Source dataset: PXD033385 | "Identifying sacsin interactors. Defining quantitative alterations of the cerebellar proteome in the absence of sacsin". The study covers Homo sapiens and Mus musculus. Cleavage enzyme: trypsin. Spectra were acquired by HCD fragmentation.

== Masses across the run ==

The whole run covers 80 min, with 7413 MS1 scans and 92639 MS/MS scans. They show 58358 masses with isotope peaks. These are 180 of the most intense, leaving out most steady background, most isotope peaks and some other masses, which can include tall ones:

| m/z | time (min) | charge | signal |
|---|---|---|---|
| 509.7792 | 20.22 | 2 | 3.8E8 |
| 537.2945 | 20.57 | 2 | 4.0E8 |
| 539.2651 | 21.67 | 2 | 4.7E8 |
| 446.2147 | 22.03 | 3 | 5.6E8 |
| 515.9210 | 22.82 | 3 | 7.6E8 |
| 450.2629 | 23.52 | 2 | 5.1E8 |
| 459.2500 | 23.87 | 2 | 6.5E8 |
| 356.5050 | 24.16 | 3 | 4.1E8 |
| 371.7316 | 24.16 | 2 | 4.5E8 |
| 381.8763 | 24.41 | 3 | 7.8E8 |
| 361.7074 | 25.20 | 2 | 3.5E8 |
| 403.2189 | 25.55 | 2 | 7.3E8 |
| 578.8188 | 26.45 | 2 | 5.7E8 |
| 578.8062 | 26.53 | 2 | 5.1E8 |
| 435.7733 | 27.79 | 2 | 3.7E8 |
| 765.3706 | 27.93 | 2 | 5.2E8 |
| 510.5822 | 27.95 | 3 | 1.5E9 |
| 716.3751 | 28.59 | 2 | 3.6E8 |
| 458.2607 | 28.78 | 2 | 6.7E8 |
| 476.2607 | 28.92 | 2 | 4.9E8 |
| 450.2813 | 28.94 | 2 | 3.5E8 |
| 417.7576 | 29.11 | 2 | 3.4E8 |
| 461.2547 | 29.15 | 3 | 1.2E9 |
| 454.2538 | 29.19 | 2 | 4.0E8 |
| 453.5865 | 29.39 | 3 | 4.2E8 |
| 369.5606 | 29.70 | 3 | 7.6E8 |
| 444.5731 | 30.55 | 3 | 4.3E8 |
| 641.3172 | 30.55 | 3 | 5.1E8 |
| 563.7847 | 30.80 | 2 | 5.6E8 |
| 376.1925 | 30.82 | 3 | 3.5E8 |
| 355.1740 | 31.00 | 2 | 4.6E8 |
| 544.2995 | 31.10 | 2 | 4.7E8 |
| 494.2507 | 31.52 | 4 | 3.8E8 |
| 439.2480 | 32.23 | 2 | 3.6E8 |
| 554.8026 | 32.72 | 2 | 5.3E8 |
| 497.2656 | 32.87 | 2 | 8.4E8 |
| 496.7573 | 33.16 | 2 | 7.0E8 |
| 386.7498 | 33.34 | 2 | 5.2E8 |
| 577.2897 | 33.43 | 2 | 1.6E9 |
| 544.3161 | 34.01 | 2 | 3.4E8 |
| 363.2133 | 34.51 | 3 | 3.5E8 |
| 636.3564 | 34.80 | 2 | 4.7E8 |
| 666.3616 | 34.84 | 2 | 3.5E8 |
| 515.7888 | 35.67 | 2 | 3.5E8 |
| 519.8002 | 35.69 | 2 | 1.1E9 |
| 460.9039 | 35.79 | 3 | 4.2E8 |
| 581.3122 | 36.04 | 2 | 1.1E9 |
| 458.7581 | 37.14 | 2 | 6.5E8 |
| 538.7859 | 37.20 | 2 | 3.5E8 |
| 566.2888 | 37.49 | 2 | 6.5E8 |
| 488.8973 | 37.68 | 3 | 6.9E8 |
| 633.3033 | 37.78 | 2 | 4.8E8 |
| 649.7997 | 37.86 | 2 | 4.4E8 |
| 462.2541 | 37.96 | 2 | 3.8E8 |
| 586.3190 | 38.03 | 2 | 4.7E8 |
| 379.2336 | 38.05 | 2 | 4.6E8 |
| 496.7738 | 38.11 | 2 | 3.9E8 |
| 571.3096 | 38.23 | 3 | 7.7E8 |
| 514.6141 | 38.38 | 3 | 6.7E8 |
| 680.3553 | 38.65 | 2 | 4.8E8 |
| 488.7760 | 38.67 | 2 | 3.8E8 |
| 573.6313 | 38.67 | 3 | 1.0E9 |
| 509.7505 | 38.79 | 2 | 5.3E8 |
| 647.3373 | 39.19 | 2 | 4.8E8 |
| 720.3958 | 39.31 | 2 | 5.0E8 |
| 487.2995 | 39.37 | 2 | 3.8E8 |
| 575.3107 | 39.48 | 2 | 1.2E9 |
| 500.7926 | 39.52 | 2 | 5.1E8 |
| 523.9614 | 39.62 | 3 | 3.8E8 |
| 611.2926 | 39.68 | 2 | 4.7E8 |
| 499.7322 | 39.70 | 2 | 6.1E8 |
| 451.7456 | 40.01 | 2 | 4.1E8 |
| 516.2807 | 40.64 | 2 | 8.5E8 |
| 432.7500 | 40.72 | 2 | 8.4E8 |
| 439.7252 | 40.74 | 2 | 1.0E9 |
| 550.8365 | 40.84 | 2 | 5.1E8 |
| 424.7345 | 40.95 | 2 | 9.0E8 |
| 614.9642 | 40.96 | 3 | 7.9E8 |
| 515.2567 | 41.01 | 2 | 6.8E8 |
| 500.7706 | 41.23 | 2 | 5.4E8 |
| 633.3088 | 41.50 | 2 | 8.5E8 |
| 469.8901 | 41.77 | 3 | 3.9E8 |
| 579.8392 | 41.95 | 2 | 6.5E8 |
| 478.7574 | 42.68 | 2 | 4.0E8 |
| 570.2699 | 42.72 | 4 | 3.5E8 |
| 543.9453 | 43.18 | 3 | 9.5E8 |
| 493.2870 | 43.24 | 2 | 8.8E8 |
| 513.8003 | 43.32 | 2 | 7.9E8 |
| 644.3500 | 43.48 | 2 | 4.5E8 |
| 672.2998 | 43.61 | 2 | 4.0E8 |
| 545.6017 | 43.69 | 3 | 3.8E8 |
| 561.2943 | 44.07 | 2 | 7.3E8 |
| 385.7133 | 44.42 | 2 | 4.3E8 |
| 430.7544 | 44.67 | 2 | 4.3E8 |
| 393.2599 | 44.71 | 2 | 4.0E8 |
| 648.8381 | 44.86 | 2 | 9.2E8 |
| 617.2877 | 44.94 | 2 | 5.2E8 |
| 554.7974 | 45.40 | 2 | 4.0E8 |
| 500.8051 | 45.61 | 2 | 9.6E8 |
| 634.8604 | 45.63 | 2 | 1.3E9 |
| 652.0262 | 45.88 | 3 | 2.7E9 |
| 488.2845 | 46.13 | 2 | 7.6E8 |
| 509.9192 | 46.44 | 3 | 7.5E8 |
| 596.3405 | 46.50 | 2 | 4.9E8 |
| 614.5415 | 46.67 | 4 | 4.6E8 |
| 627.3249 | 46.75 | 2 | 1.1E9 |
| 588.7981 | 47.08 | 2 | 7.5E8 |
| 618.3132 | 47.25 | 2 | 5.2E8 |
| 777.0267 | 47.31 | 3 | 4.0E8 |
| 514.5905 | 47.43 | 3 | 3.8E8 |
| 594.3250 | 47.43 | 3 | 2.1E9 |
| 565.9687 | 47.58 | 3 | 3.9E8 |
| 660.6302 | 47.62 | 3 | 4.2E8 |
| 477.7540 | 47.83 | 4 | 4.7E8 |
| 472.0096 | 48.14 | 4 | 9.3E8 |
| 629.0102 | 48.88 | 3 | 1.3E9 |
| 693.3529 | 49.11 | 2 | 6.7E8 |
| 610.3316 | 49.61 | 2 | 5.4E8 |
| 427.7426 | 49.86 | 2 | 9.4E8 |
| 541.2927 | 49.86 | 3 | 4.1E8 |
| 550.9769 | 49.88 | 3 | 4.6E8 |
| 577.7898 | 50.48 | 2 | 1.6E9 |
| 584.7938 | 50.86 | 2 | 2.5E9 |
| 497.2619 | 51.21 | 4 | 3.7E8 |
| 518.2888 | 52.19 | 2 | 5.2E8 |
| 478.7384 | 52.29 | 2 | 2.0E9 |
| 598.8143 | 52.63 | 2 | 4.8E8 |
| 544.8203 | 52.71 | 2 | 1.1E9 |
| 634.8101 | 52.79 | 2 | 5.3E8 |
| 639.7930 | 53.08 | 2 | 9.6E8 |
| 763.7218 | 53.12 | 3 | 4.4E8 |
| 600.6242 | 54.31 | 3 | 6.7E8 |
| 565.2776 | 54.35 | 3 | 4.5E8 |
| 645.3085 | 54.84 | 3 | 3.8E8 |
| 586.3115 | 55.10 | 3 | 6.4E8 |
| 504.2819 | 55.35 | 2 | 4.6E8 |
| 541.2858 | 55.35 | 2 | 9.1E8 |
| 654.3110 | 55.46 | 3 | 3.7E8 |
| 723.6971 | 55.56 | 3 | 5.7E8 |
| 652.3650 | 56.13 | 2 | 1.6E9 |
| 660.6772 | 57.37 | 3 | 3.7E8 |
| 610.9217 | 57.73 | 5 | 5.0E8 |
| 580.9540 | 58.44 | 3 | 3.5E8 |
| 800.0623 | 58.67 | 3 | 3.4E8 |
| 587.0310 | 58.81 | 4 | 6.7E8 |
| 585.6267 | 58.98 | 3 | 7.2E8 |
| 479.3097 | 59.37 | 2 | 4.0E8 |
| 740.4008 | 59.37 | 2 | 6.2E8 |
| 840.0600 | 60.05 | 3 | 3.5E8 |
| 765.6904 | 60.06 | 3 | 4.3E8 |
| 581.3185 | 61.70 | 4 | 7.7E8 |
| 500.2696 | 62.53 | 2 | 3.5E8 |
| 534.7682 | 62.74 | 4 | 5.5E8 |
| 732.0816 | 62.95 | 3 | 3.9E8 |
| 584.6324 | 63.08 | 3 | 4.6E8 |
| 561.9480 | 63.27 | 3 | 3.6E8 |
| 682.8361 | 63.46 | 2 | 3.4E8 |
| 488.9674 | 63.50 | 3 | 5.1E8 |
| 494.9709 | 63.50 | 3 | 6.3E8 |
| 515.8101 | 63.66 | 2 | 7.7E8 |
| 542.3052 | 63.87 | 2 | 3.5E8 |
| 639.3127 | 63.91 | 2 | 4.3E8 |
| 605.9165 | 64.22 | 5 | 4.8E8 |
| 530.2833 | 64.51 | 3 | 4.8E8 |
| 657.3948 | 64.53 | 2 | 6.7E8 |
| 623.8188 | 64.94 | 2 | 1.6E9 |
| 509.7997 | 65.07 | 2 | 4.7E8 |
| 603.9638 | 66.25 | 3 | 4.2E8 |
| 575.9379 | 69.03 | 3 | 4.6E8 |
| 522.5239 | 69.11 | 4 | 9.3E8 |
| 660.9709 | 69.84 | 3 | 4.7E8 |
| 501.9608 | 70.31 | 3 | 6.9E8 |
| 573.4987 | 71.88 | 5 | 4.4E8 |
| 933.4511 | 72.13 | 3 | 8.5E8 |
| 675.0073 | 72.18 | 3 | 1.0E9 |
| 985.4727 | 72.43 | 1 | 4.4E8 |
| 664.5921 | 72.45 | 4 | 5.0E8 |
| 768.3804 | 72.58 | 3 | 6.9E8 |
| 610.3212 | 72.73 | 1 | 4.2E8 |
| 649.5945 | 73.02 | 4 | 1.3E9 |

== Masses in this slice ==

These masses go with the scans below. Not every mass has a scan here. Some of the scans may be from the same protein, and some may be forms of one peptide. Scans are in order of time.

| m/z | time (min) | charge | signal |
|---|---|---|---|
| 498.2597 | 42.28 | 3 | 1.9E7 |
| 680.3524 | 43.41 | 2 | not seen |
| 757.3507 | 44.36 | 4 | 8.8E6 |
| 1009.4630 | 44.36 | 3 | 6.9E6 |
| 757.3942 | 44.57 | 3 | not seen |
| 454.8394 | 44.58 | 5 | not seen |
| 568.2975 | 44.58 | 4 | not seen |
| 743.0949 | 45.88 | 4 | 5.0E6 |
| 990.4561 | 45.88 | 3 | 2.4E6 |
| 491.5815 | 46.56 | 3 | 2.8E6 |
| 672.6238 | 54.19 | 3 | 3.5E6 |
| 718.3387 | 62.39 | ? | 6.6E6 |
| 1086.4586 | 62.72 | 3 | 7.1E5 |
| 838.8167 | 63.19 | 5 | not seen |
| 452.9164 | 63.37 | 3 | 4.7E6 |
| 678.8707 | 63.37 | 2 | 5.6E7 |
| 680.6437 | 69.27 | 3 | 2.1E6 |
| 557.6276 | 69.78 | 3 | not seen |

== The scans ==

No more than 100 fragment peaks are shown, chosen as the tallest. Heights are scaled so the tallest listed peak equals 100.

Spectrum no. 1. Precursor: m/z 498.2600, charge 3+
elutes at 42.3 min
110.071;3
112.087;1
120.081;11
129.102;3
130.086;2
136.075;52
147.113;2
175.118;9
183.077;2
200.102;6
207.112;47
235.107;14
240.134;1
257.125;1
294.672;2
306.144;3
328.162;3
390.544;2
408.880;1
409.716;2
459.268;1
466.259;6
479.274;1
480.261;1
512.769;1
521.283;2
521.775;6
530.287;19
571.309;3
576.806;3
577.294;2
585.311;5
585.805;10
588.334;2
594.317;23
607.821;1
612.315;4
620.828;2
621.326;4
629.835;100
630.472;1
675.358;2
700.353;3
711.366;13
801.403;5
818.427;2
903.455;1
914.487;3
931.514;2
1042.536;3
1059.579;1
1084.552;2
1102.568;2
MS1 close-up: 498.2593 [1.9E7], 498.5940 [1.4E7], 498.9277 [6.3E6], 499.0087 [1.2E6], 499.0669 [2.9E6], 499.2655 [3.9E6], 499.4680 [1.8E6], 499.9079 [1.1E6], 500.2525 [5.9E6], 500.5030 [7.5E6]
Assignment: AYAQQLTEWARR (confidence 99%)
Matched peaks:
629.84 → y10++
136.08 → Imm-Y
207.11 → a2
594.32 → y9++
530.29 → y8++
235.11 → b2
711.37 → y11++
585.81 → y9-NH3++
175.12 → y1
466.26 → y7++
521.78 → y8-NH3++
200.10 → internal-AQ
585.31 → y9-H2O++
801.40 → y6-NH3
621.33 → y10-NH3++
1042.54 → y8-NH3
328.16 → internal-AQQ
914.49 → y7-NH3
571.31 → y4-NH3
306.14 → b3
700.35 → y5-NH3
409.72 → y6++
818.43 → y6
588.33 → y4
521.28 → y8-H2O++
294.67 → y4++
620.83 → y10-H2O++
931.51 → y7
112.09 → Imm-R-NH3
257.13 → internal-QQ

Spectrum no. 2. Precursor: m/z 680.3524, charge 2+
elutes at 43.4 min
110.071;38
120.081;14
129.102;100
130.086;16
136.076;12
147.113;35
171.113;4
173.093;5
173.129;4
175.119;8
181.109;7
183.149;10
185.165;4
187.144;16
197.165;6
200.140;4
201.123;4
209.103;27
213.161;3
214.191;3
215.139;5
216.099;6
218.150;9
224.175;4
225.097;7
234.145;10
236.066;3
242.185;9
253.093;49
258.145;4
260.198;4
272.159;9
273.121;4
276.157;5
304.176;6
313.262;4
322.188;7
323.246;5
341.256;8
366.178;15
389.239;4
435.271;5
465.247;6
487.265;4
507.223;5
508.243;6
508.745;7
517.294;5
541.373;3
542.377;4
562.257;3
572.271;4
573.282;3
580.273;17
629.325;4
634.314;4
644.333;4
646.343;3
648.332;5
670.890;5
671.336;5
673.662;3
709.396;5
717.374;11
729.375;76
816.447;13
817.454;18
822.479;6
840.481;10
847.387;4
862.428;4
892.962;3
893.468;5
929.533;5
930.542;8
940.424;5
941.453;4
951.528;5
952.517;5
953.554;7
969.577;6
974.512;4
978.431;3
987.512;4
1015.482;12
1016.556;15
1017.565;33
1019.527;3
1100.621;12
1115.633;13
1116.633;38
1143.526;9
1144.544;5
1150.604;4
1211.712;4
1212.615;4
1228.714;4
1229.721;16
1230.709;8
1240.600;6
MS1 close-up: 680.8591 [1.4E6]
Assignment: unassigned
Seems to contain ions of: DHIVDPRDNILIEC[Carbamidomethyl]EAK, 3+, precursor 679.67. Ions: y1 147.11, y2 218.15, b2 253.09, b3 366.18, b4 465.25, y4 507.22, b5 580.27, y7 862.43

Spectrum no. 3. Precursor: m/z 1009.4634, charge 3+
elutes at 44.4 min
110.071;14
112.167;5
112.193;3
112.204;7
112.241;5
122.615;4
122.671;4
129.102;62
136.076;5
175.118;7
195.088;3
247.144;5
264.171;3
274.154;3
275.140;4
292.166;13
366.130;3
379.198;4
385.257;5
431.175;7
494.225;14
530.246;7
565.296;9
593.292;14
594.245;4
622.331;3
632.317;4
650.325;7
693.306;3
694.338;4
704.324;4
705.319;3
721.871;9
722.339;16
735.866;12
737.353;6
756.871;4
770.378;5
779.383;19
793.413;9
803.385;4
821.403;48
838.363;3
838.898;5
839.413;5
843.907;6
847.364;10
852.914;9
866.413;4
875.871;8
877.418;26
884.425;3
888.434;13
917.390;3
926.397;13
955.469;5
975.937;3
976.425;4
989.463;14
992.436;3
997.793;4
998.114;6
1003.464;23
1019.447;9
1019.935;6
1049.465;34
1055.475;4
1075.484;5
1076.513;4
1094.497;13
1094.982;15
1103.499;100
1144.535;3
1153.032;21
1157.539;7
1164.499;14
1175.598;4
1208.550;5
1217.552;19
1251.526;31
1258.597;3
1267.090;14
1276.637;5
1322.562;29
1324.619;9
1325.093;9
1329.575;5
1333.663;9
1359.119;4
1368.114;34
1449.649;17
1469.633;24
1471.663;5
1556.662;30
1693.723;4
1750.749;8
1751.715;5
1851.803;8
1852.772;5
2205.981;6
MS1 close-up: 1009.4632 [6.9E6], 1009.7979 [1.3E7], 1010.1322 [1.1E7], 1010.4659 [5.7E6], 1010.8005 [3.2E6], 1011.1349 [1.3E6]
Assignment: KYSDVEVPASVTGHSFASDGDSGTC[Carbamidomethyl]SPLR (confidence 99%)
Matched peaks:
1103.50 → y22++
821.40 → b7
1368.11 → y27++
1049.47 → y10
1251.53 → y12
1556.66 → y15
1322.56 → y13
877.42 → y8
1469.63 → y14
1003.46 → prec-H2O+++
1153.03 → y23++
779.38 → b15++
1217.55 → y24++
1449.65 → y28++
722.34 → b6
1094.98 → y22-NH3++
494.23 → b4
989.46 → b19++
1267.09 → y25++
593.29 → b5
110.07 → Imm-H
1164.50 → y11
888.43 → b17++
292.17 → b2
926.40 → y18++
1094.50 → y22-H2O++
735.87 → b14++
847.36 → y16++
793.41 → a7
1333.66 → b13
852.91 → b16++
565.30 → a5
1019.45 → y20++
875.87 → y17++
1851.80 → y18
1750.75 → y17
431.18 → internal-SDVE
530.25 → b10-NH3++
175.12 → y1
2205.98 → y22
843.91 → b16-H2O++
770.38 → b15-H2O++
136.08 → Imm-Y
385.26 → y3
1208.55 → y24-H2O++
1276.64 → b12
1075.48 → b21++
803.39 → b7-H2O
704.32 → b6-H2O
1693.72 → y16
275.14 → b2-NH3
1359.12 → y27-H2O++
632.32 → y5
1076.51 → b10
379.20 → b3
1175.60 → b11
694.34 → a6
366.13 → internal-YSD
975.94 → y19++
992.44 → y9
838.36 → y16-H2O++
274.15 → b2-H2O
705.32 → b6-NH3
195.09 → internal-GH
917.39 → y18-H2O++
264.17 → a2

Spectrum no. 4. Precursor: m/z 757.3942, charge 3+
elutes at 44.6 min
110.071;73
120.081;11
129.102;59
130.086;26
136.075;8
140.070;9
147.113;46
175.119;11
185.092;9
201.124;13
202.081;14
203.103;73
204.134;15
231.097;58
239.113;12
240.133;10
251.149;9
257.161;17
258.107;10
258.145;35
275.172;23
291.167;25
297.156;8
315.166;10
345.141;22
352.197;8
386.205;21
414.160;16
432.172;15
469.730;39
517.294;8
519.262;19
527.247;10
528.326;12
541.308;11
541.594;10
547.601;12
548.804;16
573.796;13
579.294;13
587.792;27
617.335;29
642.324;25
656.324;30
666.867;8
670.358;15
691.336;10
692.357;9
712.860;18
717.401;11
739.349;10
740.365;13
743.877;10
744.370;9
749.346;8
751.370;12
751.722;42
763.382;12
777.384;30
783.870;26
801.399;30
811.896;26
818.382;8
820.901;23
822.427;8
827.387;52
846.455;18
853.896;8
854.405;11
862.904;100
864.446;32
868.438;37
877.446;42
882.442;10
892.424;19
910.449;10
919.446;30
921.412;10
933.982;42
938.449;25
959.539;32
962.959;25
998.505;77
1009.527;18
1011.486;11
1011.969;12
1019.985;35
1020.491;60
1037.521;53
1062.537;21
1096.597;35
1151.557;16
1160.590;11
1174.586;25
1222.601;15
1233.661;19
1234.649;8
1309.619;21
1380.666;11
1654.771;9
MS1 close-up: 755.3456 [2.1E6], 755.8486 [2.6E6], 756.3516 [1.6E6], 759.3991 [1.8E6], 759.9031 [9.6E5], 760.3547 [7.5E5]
Assignment: RLAEAEMHVHHLESLLEQK (confidence 99%)
Matched peaks:
998.51 → b17++
110.07 → Imm-H
1020.49 → b9-NH3
129.10 → y1-H2O
1037.52 → b9
147.11 → y1
751.72 → prec-NH3+++
877.45 → b15++
933.98 → b16++
469.73 → b8++
868.44 → b15-H2O++
1096.60 → y9
258.15 → y2-NH3
959.54 → y8
777.38 → b13++
801.40 → b7
656.32 → b11++
617.34 → y10++
587.79 → b10++
130.09 → y1-NH3
811.90 → b14-H2O++
938.45 → b8
1174.59 → b10
275.17 → y2
820.90 → b14++
1062.54 → b18++
386.21 → y3-H2O
519.26 → b9++
1233.66 → y10
1009.53 → a9
712.86 → b12++
846.46 → y7
257.16 → y2-H2O
548.80 → y9++
670.36 → b6
201.12 → internal-SL
541.31 → b5
921.41 → b8-NH3
258.11 → internal-EQ
251.15 → internal-HL
666.87 → y11++
517.29 → y4

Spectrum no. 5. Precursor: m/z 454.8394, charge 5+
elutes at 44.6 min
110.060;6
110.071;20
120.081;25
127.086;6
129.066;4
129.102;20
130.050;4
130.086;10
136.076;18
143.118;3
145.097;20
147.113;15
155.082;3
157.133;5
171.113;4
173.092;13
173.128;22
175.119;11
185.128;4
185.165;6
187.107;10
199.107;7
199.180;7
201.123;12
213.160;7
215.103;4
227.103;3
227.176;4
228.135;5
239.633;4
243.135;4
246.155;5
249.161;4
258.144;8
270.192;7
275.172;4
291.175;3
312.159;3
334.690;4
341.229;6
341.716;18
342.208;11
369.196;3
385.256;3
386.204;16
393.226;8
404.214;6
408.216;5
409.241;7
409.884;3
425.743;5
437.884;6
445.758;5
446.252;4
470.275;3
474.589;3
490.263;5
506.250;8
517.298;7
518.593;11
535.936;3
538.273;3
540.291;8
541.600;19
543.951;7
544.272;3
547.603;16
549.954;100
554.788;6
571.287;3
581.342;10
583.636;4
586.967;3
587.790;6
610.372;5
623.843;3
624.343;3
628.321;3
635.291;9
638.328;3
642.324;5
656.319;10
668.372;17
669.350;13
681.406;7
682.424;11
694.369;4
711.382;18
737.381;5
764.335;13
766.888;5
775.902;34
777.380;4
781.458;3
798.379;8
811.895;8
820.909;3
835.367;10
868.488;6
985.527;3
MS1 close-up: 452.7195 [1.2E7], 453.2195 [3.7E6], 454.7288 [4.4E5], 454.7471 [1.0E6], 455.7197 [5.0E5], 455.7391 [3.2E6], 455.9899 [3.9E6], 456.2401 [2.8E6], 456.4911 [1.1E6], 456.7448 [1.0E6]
Same neutral mass as scan 4, at another charge and at about the same time. The peaks in common include that scan's b10++, b11++, b13++, b14++, y1, y2 and y4.
Assignment: RLAEAEMHVHHLESLLEQK (confidence 99%)
Matched peaks:
110.07 → Imm-H
129.10 → y1-H2O
547.60 → b14+++
386.20 → y3-H2O
147.11 → y1
518.59 → b13+++
656.32 → b11++
130.09 → y1-NH3
540.29 → y9-NH3++
811.90 → b14-H2O++
258.14 → y2-NH3
517.30 → y4
270.19 → b2
404.21 → y3
341.23 → b3
587.79 → b10++
437.88 → b11+++
127.09 → b2-NH3++
777.38 → b13++
275.17 → y2
820.91 → b14++
470.28 → b4

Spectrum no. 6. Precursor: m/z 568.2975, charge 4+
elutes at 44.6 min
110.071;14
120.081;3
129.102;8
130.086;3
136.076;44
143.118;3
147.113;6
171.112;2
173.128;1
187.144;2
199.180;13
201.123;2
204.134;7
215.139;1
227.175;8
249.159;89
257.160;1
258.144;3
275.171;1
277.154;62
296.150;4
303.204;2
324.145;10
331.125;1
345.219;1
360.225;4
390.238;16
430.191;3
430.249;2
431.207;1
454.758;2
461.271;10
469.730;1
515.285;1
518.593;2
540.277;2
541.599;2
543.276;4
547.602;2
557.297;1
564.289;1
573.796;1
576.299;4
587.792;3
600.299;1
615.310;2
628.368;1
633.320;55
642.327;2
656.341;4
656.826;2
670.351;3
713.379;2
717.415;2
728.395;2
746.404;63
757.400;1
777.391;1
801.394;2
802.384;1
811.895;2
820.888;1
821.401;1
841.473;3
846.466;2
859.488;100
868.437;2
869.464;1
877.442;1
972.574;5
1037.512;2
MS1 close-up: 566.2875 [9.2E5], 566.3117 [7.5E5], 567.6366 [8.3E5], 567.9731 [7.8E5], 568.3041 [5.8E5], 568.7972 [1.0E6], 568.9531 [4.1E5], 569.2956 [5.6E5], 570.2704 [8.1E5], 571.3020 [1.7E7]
The same neutral mass as scan 4, at another charge and at about the same time. Recurring here: scan 4's b8++, b9, b10++, b13++, b15++, y1, y2 and y7.
Assignment: RLAEAEMHVHHLESLLEQK (confidence 90%)
Matched peaks:
110.07 → Imm-H
129.10 → y1-H2O
147.11 → y1
130.09 → y1-NH3
587.79 → b10++
670.35 → b6
258.14 → y2-NH3
801.39 → b7
846.47 → y7
717.42 → y6
547.60 → b14+++
868.44 → b15-H2O++
518.59 → b13+++
811.90 → b14-H2O++
1037.51 → b9
757.40 → prec+++
877.44 → b15++
777.39 → b13++
275.17 → y2
469.73 → b8++
257.16 → y2-H2O

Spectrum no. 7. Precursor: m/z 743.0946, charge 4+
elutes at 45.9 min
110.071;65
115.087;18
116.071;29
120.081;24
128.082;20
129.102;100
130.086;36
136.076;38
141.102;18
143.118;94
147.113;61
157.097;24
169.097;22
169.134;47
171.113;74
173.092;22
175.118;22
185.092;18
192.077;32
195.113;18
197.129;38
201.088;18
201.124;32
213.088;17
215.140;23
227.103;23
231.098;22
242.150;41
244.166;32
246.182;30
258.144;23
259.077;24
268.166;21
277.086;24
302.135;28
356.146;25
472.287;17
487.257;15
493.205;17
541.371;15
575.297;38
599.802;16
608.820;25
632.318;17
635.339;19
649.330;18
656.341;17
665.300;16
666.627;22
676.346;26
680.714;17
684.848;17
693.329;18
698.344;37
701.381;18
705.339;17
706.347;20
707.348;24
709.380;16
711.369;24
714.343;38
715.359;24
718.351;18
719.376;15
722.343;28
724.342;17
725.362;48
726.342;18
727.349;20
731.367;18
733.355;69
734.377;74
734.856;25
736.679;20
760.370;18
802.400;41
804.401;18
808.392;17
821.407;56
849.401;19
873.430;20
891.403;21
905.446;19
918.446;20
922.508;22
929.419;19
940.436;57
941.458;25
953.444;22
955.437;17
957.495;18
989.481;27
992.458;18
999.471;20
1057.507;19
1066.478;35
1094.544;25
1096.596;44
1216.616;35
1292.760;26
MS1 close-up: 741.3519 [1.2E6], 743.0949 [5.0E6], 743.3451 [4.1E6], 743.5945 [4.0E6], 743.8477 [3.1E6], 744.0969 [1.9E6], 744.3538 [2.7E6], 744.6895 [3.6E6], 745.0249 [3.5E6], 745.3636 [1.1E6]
Compared with scan 3, this peptide measures about 57.02 Da lighter. Recurring here: scan 3's b6, b7 and y1. Shifted by that mass: that scan's y5 to 575.30, y10 to 992.46.
Assignment: KYSDVEVPASVTGHSFASDGDSGTCSPLR (confidence 90%)
Matched peaks:
733.36 → y7
110.07 → Imm-H
821.41 → b7
802.40 → y8-H2O
575.30 → y5
136.08 → Imm-Y
1066.48 → b21-H2O++
302.14 → internal-SDV
722.34 → b6
989.48 → b9
676.35 → y6
120.08 → Imm-F
715.36 → y7-H2O
258.14 → internal-ASV
175.12 → y1
268.17 → internal-VPA
727.35 → b14-NH3++
918.45 → b8
992.46 → y10
472.29 → y4

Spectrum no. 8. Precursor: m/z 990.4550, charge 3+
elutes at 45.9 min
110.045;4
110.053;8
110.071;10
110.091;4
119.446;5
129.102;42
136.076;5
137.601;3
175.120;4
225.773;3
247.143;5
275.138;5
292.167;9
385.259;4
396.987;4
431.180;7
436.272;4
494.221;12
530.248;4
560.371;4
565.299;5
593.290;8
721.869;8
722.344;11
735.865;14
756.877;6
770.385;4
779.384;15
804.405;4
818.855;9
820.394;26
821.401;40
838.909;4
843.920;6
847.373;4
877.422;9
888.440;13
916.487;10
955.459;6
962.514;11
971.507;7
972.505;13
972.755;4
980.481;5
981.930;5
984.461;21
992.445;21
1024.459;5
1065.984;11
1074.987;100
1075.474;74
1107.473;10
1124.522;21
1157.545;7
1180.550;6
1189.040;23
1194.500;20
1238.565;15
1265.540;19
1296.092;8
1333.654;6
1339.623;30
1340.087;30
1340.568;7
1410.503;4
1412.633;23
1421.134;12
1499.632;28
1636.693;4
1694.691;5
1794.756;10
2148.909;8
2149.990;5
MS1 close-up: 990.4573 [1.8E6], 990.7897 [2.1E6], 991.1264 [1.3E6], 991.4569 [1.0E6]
The same neutral mass as scan 7, at another charge and at about the same time. Recurring here: that scan's b6, b7, y1 and y10.
Assignment: KYSDVEVPASVTGHSFASDGDSGTCSPLR (confidence 99%)
Matched peaks:
1074.99 → y22++
1075.47 → b21++
821.40 → b7
1339.62 → y27++
1499.63 → y15
820.39 → y8
1189.04 → y24++
1412.63 → y14
1124.52 → y23++
984.46 → prec-H2O+++
992.45 → y10
1194.50 → y12
1265.54 → y13
1238.57 → y25++
779.38 → b15++
735.87 → b14++
888.44 → b17++
1421.13 → y28++
494.22 → b4
722.34 → b6
1065.98 → y22-H2O++
110.07 → Imm-H
1794.76 → y18
1107.47 → y11
818.86 → y16++
292.17 → b2
593.29 → b5
1296.09 → y26++
431.18 → internal-SDVE
1333.65 → b13
843.92 → b16-H2O++
1180.55 → y24-NH3++
275.14 → b2-NH3
981.93 → y20-H2O++
565.30 → a5
136.08 → Imm-Y
2149.99 → b21
847.37 → y17++
1636.69 → y16
530.25 → b10-NH3++
770.39 → b15-H2O++
175.12 → y1
385.26 → y3

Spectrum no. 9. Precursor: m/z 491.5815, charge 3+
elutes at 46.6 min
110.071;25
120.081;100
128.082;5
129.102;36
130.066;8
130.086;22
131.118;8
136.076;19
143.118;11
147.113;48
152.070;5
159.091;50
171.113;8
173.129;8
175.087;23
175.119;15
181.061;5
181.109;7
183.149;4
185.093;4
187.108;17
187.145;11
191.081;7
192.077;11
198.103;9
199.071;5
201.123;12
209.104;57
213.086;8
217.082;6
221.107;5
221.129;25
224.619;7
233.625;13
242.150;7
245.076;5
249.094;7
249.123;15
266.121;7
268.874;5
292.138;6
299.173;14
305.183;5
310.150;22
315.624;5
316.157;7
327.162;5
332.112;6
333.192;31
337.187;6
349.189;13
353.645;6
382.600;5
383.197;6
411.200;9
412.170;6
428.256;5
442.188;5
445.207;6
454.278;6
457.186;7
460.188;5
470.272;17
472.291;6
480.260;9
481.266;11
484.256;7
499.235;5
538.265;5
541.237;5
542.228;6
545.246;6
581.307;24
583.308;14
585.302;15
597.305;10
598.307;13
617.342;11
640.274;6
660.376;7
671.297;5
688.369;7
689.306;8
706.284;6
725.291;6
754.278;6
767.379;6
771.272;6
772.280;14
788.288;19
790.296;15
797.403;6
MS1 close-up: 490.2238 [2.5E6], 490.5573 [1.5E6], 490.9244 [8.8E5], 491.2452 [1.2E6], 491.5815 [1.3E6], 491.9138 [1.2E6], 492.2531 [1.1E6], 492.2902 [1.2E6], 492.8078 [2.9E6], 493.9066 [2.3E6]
Assignment: not identified

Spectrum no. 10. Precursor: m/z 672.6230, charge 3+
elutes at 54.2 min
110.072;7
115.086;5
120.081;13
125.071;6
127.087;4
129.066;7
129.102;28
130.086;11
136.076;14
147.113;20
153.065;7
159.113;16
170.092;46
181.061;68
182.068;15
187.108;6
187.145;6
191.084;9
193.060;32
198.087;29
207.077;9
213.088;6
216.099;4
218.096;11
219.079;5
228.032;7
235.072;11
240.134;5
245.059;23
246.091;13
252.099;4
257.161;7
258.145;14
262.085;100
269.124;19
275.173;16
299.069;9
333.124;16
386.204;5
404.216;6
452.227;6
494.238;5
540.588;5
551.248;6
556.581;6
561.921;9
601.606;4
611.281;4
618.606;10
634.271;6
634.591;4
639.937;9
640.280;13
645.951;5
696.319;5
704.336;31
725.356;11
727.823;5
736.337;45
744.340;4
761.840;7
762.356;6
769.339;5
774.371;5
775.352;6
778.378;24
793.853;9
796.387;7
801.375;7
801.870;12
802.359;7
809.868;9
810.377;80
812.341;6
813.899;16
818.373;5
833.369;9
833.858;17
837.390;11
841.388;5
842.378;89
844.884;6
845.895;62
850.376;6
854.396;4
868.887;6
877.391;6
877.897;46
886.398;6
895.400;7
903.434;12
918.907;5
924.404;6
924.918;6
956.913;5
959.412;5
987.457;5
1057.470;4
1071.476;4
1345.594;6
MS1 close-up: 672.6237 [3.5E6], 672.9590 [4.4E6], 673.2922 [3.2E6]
Assignment: NM[Oxidation]APDLRQDFNM[Dioxidation]MEQK (confidence 50%); NM[Oxidation]APDLRQDFNMM[Dioxidation]EQK (confidence 35%)
Matched peaks for the first candidate:
262.09 → b2
842.38 → y13++
877.90 → y14++
736.34 → y11++
198.09 → b2-CH4SO
129.10 → y1-H2O
245.06 → b2-NH3
147.11 → y1
269.12 → b3-CH4SO
833.86 → y13-NH3++
333.12 → b3
275.17 → y2
258.15 → y2-NH3
120.08 → Imm-F
640.28 → b6-H2O
130.09 → y1-NH3
725.36 → internal-PDLRQD
561.92 → y13+++
833.37 → y13-H2O++
793.85 → y12++
257.16 → y2-H2O
796.39 → b7-H2O
868.89 → y14-H2O++
404.22 → y3
812.34 → y6
386.20 → y3-H2O
727.82 → y11-NH3++
959.41 → y7
1057.47 → b9

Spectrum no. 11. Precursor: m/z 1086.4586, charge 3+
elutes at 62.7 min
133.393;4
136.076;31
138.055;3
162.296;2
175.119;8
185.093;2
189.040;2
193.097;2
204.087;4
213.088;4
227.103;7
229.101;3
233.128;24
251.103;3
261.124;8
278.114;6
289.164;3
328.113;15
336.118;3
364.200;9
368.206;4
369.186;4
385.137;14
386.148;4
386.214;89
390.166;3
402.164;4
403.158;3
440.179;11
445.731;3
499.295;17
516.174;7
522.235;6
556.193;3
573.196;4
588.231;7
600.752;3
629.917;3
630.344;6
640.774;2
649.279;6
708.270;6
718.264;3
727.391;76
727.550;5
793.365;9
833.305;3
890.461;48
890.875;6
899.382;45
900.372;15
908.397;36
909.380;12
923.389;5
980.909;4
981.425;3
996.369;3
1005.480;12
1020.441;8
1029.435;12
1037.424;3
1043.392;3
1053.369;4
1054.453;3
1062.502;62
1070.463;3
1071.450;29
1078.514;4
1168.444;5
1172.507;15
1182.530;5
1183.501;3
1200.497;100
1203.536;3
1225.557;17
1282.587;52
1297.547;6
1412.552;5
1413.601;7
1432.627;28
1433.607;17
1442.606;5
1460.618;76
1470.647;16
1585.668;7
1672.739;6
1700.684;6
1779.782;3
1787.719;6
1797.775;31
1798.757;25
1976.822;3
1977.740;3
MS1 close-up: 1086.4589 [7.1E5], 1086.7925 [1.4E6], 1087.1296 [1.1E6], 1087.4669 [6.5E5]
Assignment: YNMRVEDYEPYPDDGMGYGDYPMLPNR (confidence 99%)
Matched peaks:
1200.50 → b9
386.21 → y3
1460.62 → b11
727.39 → y6
1062.50 → y9
1282.59 → y11
890.46 → y7
899.38 → y16++
908.40 → b7
1797.78 → y16
136.08 → Imm-Y
1071.45 → b8
1432.63 → a11
233.13 → internal-PY-CO
499.30 → y4
1225.56 → y10
1470.65 → y13
328.11 → internal-PDD
1172.51 → a9
385.14 → internal-PDDG
1005.48 → y8
1029.44 → y18++
793.37 → b6
364.20 → y6++
261.12 → internal-PY
175.12 → y1
1020.44 → y18-H2O++
588.23 → internal-PYPDD
1585.67 → y14
516.17 → internal-PDDGM
227.10 → internal-EP
1700.68 → y15
278.11 → b2
890.88 → y16-NH3++
1787.72 → b14
1297.55 → b10
630.34 → y5
649.28 → b10++
1442.61 → b11-H2O
980.91 → y17++
213.09 → internal-PD
573.20 → internal-PDDGMG
369.19 → y3-NH3
368.21 → y3-H2O
390.17 → internal-YEP
600.75 → b9++
445.73 → y7++
289.16 → y2
229.10 → internal-PM
336.12 → internal-YGD
640.77 → b10-NH3++
185.09 → internal-PD-CO

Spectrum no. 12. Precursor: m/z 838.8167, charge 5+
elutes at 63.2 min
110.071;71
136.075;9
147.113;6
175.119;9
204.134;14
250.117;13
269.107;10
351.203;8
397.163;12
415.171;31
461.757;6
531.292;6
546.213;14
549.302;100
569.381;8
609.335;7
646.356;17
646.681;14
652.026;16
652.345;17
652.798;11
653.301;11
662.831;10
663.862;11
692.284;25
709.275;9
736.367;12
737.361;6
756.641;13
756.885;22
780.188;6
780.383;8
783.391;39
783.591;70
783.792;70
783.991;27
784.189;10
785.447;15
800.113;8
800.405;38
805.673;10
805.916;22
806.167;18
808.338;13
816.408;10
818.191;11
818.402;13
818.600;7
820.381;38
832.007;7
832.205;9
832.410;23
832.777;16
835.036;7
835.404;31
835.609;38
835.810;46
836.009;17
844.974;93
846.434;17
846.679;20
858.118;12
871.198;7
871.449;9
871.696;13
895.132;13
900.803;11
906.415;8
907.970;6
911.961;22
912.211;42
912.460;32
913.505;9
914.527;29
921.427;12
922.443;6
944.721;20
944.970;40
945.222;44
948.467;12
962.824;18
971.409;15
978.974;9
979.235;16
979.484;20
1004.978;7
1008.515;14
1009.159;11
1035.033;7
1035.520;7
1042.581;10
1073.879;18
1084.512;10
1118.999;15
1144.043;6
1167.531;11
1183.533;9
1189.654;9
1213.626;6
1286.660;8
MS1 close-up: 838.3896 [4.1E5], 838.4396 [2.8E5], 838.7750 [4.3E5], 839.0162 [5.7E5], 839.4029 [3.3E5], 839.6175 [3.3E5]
Assignment: NYHMYVYPVHWQFNELDQHPADRILTHSELAPLR (confidence 99%)
Matched peaks:
844.97 → y15++
110.07 → Imm-H
783.79 → y32^5 M+2
783.59 → y32^5 M+1
835.81 → prec-NH3^5 M+2
783.39 → y32^5
835.61 → prec-NH3^5 M+1
835.40 → prec-NH3^5
415.17 → b3
783.99 → y32^5 M+3
1073.88 → y27+++
962.82 → y24+++
836.01 → prec-NH3^5 M+3
652.03 → y17+++
971.41 → b7
1119.00 → b17++
785.45 → y7
1008.52 → y25+++
546.21 → b4
808.34 → b6
250.12 → a2
397.16 → b3-H2O
858.12 → y22+++
900.80 → y23+++
1167.53 → b9
653.30 → b10++ M+1
652.80 → b10++
175.12 → y1
709.28 → b5
913.51 → y16++
136.08 → Imm-Y
569.38 → y5
1286.66 → y22++
609.34 → y16+++
1035.03 → y18++
531.29 → y14+++
461.76 → y8++

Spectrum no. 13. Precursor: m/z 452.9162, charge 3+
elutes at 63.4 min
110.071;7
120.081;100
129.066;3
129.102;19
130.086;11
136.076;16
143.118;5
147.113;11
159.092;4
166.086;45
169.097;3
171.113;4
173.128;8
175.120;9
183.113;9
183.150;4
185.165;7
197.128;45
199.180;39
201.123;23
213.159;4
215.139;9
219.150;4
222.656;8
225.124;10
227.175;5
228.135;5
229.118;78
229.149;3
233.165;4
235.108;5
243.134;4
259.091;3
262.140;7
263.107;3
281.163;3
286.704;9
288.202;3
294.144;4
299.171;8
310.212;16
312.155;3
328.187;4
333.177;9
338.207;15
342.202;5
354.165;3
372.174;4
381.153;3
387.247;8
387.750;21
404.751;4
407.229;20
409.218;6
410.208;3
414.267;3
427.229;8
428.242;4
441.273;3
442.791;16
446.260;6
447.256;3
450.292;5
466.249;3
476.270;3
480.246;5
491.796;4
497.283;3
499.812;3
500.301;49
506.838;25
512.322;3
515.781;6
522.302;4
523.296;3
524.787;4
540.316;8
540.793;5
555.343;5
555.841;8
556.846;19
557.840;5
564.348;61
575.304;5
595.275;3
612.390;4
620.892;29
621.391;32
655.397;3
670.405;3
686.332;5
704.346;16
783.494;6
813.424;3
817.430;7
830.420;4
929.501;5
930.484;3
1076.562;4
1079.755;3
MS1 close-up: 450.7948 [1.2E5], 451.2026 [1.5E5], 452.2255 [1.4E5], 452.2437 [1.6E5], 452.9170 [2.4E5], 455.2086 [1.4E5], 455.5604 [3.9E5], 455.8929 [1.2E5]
Assignment: QAVQILEELADK (confidence 90%)
Matched peaks:
129.10 → y1-H2O
704.35 → y6
147.11 → y1
130.09 → y1-NH3
333.18 → y3
427.23 → b4
540.32 → b5
299.17 → b3
262.14 → y2
817.43 → y7
446.26 → y4
409.22 → y7++
575.30 → y5
686.33 → y6-H2O
522.30 → b5-H2O
512.32 → a5
410.21 → b4-NH3
281.16 → b3-H2O

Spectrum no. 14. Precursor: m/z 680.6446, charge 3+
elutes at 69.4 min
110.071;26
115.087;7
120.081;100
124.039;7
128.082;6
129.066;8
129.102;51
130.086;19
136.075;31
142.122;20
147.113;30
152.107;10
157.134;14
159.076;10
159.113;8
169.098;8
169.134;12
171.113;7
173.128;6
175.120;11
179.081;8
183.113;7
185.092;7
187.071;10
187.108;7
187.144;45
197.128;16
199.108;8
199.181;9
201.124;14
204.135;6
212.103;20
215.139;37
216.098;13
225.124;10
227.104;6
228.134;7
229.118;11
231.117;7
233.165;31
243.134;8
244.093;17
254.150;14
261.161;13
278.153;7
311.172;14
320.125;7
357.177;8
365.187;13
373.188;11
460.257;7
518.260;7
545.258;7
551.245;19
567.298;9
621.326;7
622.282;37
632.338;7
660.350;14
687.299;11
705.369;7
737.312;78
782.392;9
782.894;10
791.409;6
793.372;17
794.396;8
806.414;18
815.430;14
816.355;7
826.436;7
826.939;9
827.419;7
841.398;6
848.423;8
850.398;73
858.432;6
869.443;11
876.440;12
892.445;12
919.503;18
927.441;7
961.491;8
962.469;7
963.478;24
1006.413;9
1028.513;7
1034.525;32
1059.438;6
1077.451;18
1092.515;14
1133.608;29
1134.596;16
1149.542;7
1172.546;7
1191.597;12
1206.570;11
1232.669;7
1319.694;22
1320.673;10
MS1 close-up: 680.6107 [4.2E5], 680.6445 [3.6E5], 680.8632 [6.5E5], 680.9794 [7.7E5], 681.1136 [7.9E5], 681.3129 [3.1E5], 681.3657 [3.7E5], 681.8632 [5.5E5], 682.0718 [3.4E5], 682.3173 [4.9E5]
Assignment: ELGGESNFGDALLDAGESMK (confidence 99%)
Matched peaks:
120.08 → Imm-F
737.31 → y7
850.40 → y8
129.10 → y1-H2O
215.14 → a2
622.28 → y6
1034.53 → y10
147.11 → y1
963.48 → y9
551.25 → y5
130.09 → y1-NH3
1077.45 → b11
244.09 → internal-GGE
365.19 → y3
687.30 → b7
1206.57 → y12
225.12 → b2-H2O
1006.41 → b10
357.18 → b4
243.13 → b2
278.15 → y2
1149.54 → y11
816.36 → b8-H2O
228.13 → internal-LGG
320.13 → internal-FGD
1059.44 → b11-H2O

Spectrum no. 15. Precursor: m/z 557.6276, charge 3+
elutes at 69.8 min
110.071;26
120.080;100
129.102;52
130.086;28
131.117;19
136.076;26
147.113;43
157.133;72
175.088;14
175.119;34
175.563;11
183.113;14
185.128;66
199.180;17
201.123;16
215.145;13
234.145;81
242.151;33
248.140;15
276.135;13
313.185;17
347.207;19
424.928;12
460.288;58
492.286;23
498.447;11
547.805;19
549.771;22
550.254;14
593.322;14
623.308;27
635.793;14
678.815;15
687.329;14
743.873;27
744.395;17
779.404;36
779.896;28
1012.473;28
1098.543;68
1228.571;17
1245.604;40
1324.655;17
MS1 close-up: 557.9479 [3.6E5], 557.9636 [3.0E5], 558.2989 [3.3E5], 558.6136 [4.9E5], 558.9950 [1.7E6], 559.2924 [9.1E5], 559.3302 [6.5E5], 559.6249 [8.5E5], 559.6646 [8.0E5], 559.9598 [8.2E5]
Assignment: IALQFPYRFWDSK (confidence 99%)
Matched peaks:
120.08 → Imm-F
234.15 → y2
157.13 → a2
1098.54 → y8
185.13 → b2
129.10 → y1-H2O
147.11 → y1
1245.60 → y9
779.40 → y12++
242.15 → internal-LQ
130.09 → y1-NH3
743.87 → y11++
623.31 → y9++
136.08 → Imm-Y
549.77 → y8++
1228.57 → y9-NH3
313.19 → internal-ALQ
678.82 → y10-NH3++
248.14 → internal-QF-CO
175.09 → y3++
687.33 → y10++
276.14 → internal-QF

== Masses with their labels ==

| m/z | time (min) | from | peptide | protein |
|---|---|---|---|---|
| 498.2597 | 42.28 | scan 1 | AYAQQLTEWARR | Pacsin2 |
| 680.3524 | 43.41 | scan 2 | no label | - |
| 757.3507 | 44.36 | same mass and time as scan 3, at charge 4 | KYSDVEVPASVTGHSFASDGDSGTC[Carbamidomethyl]SPLR | Add1 |
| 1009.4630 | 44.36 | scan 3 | KYSDVEVPASVTGHSFASDGDSGTC[Carbamidomethyl]SPLR | Add1 |
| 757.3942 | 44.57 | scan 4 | RLAEAEMHVHHLESLLEQK | Erc1 |
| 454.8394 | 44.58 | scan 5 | RLAEAEMHVHHLESLLEQK | Erc1 |
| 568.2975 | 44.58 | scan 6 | RLAEAEMHVHHLESLLEQK | Erc1 |
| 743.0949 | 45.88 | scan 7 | KYSDVEVPASVTGHSFASDGDSGTCSPLR | Add1 |
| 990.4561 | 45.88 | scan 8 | KYSDVEVPASVTGHSFASDGDSGTCSPLR | Add1 |
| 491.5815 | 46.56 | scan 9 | no label | - |
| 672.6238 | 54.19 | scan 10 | NM[Oxidation]APDLRQDFNM[Dioxidation]MEQK (site uncertain) | Add1 |
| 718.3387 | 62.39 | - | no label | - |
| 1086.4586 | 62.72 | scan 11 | YNMRVEDYEPYPDDGMGYGDYPMLPNR | Ndufb8 |
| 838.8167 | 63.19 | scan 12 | NYHMYVYPVHWQFNELDQHPADRILTHSELAPLR | Sparcl1 |
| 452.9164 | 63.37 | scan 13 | QAVQILEELADK | Sh3gl1 |
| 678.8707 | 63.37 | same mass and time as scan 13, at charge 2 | QAVQILEELADK | Sh3gl1 |
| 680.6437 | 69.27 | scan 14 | ELGGESNFGDALLDAGESMK | Sh3gl1 |
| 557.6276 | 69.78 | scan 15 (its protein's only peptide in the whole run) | IALQFPYRFWDSK | Kdm1b (rests on one peptide) |

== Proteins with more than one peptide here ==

- Scans 3, 7, 8 and 10: 2 peptides of Alpha-adducin (Add1, Q9QYC0). These scans cover residues 40-55 and 406-434 of its 735 residues.
- Scans 13 and 14: 2 peptides of Endophilin-A2 (Sh3gl1, Q62419). These scans cover residues 103-122 and 228-239 of its 368 residues.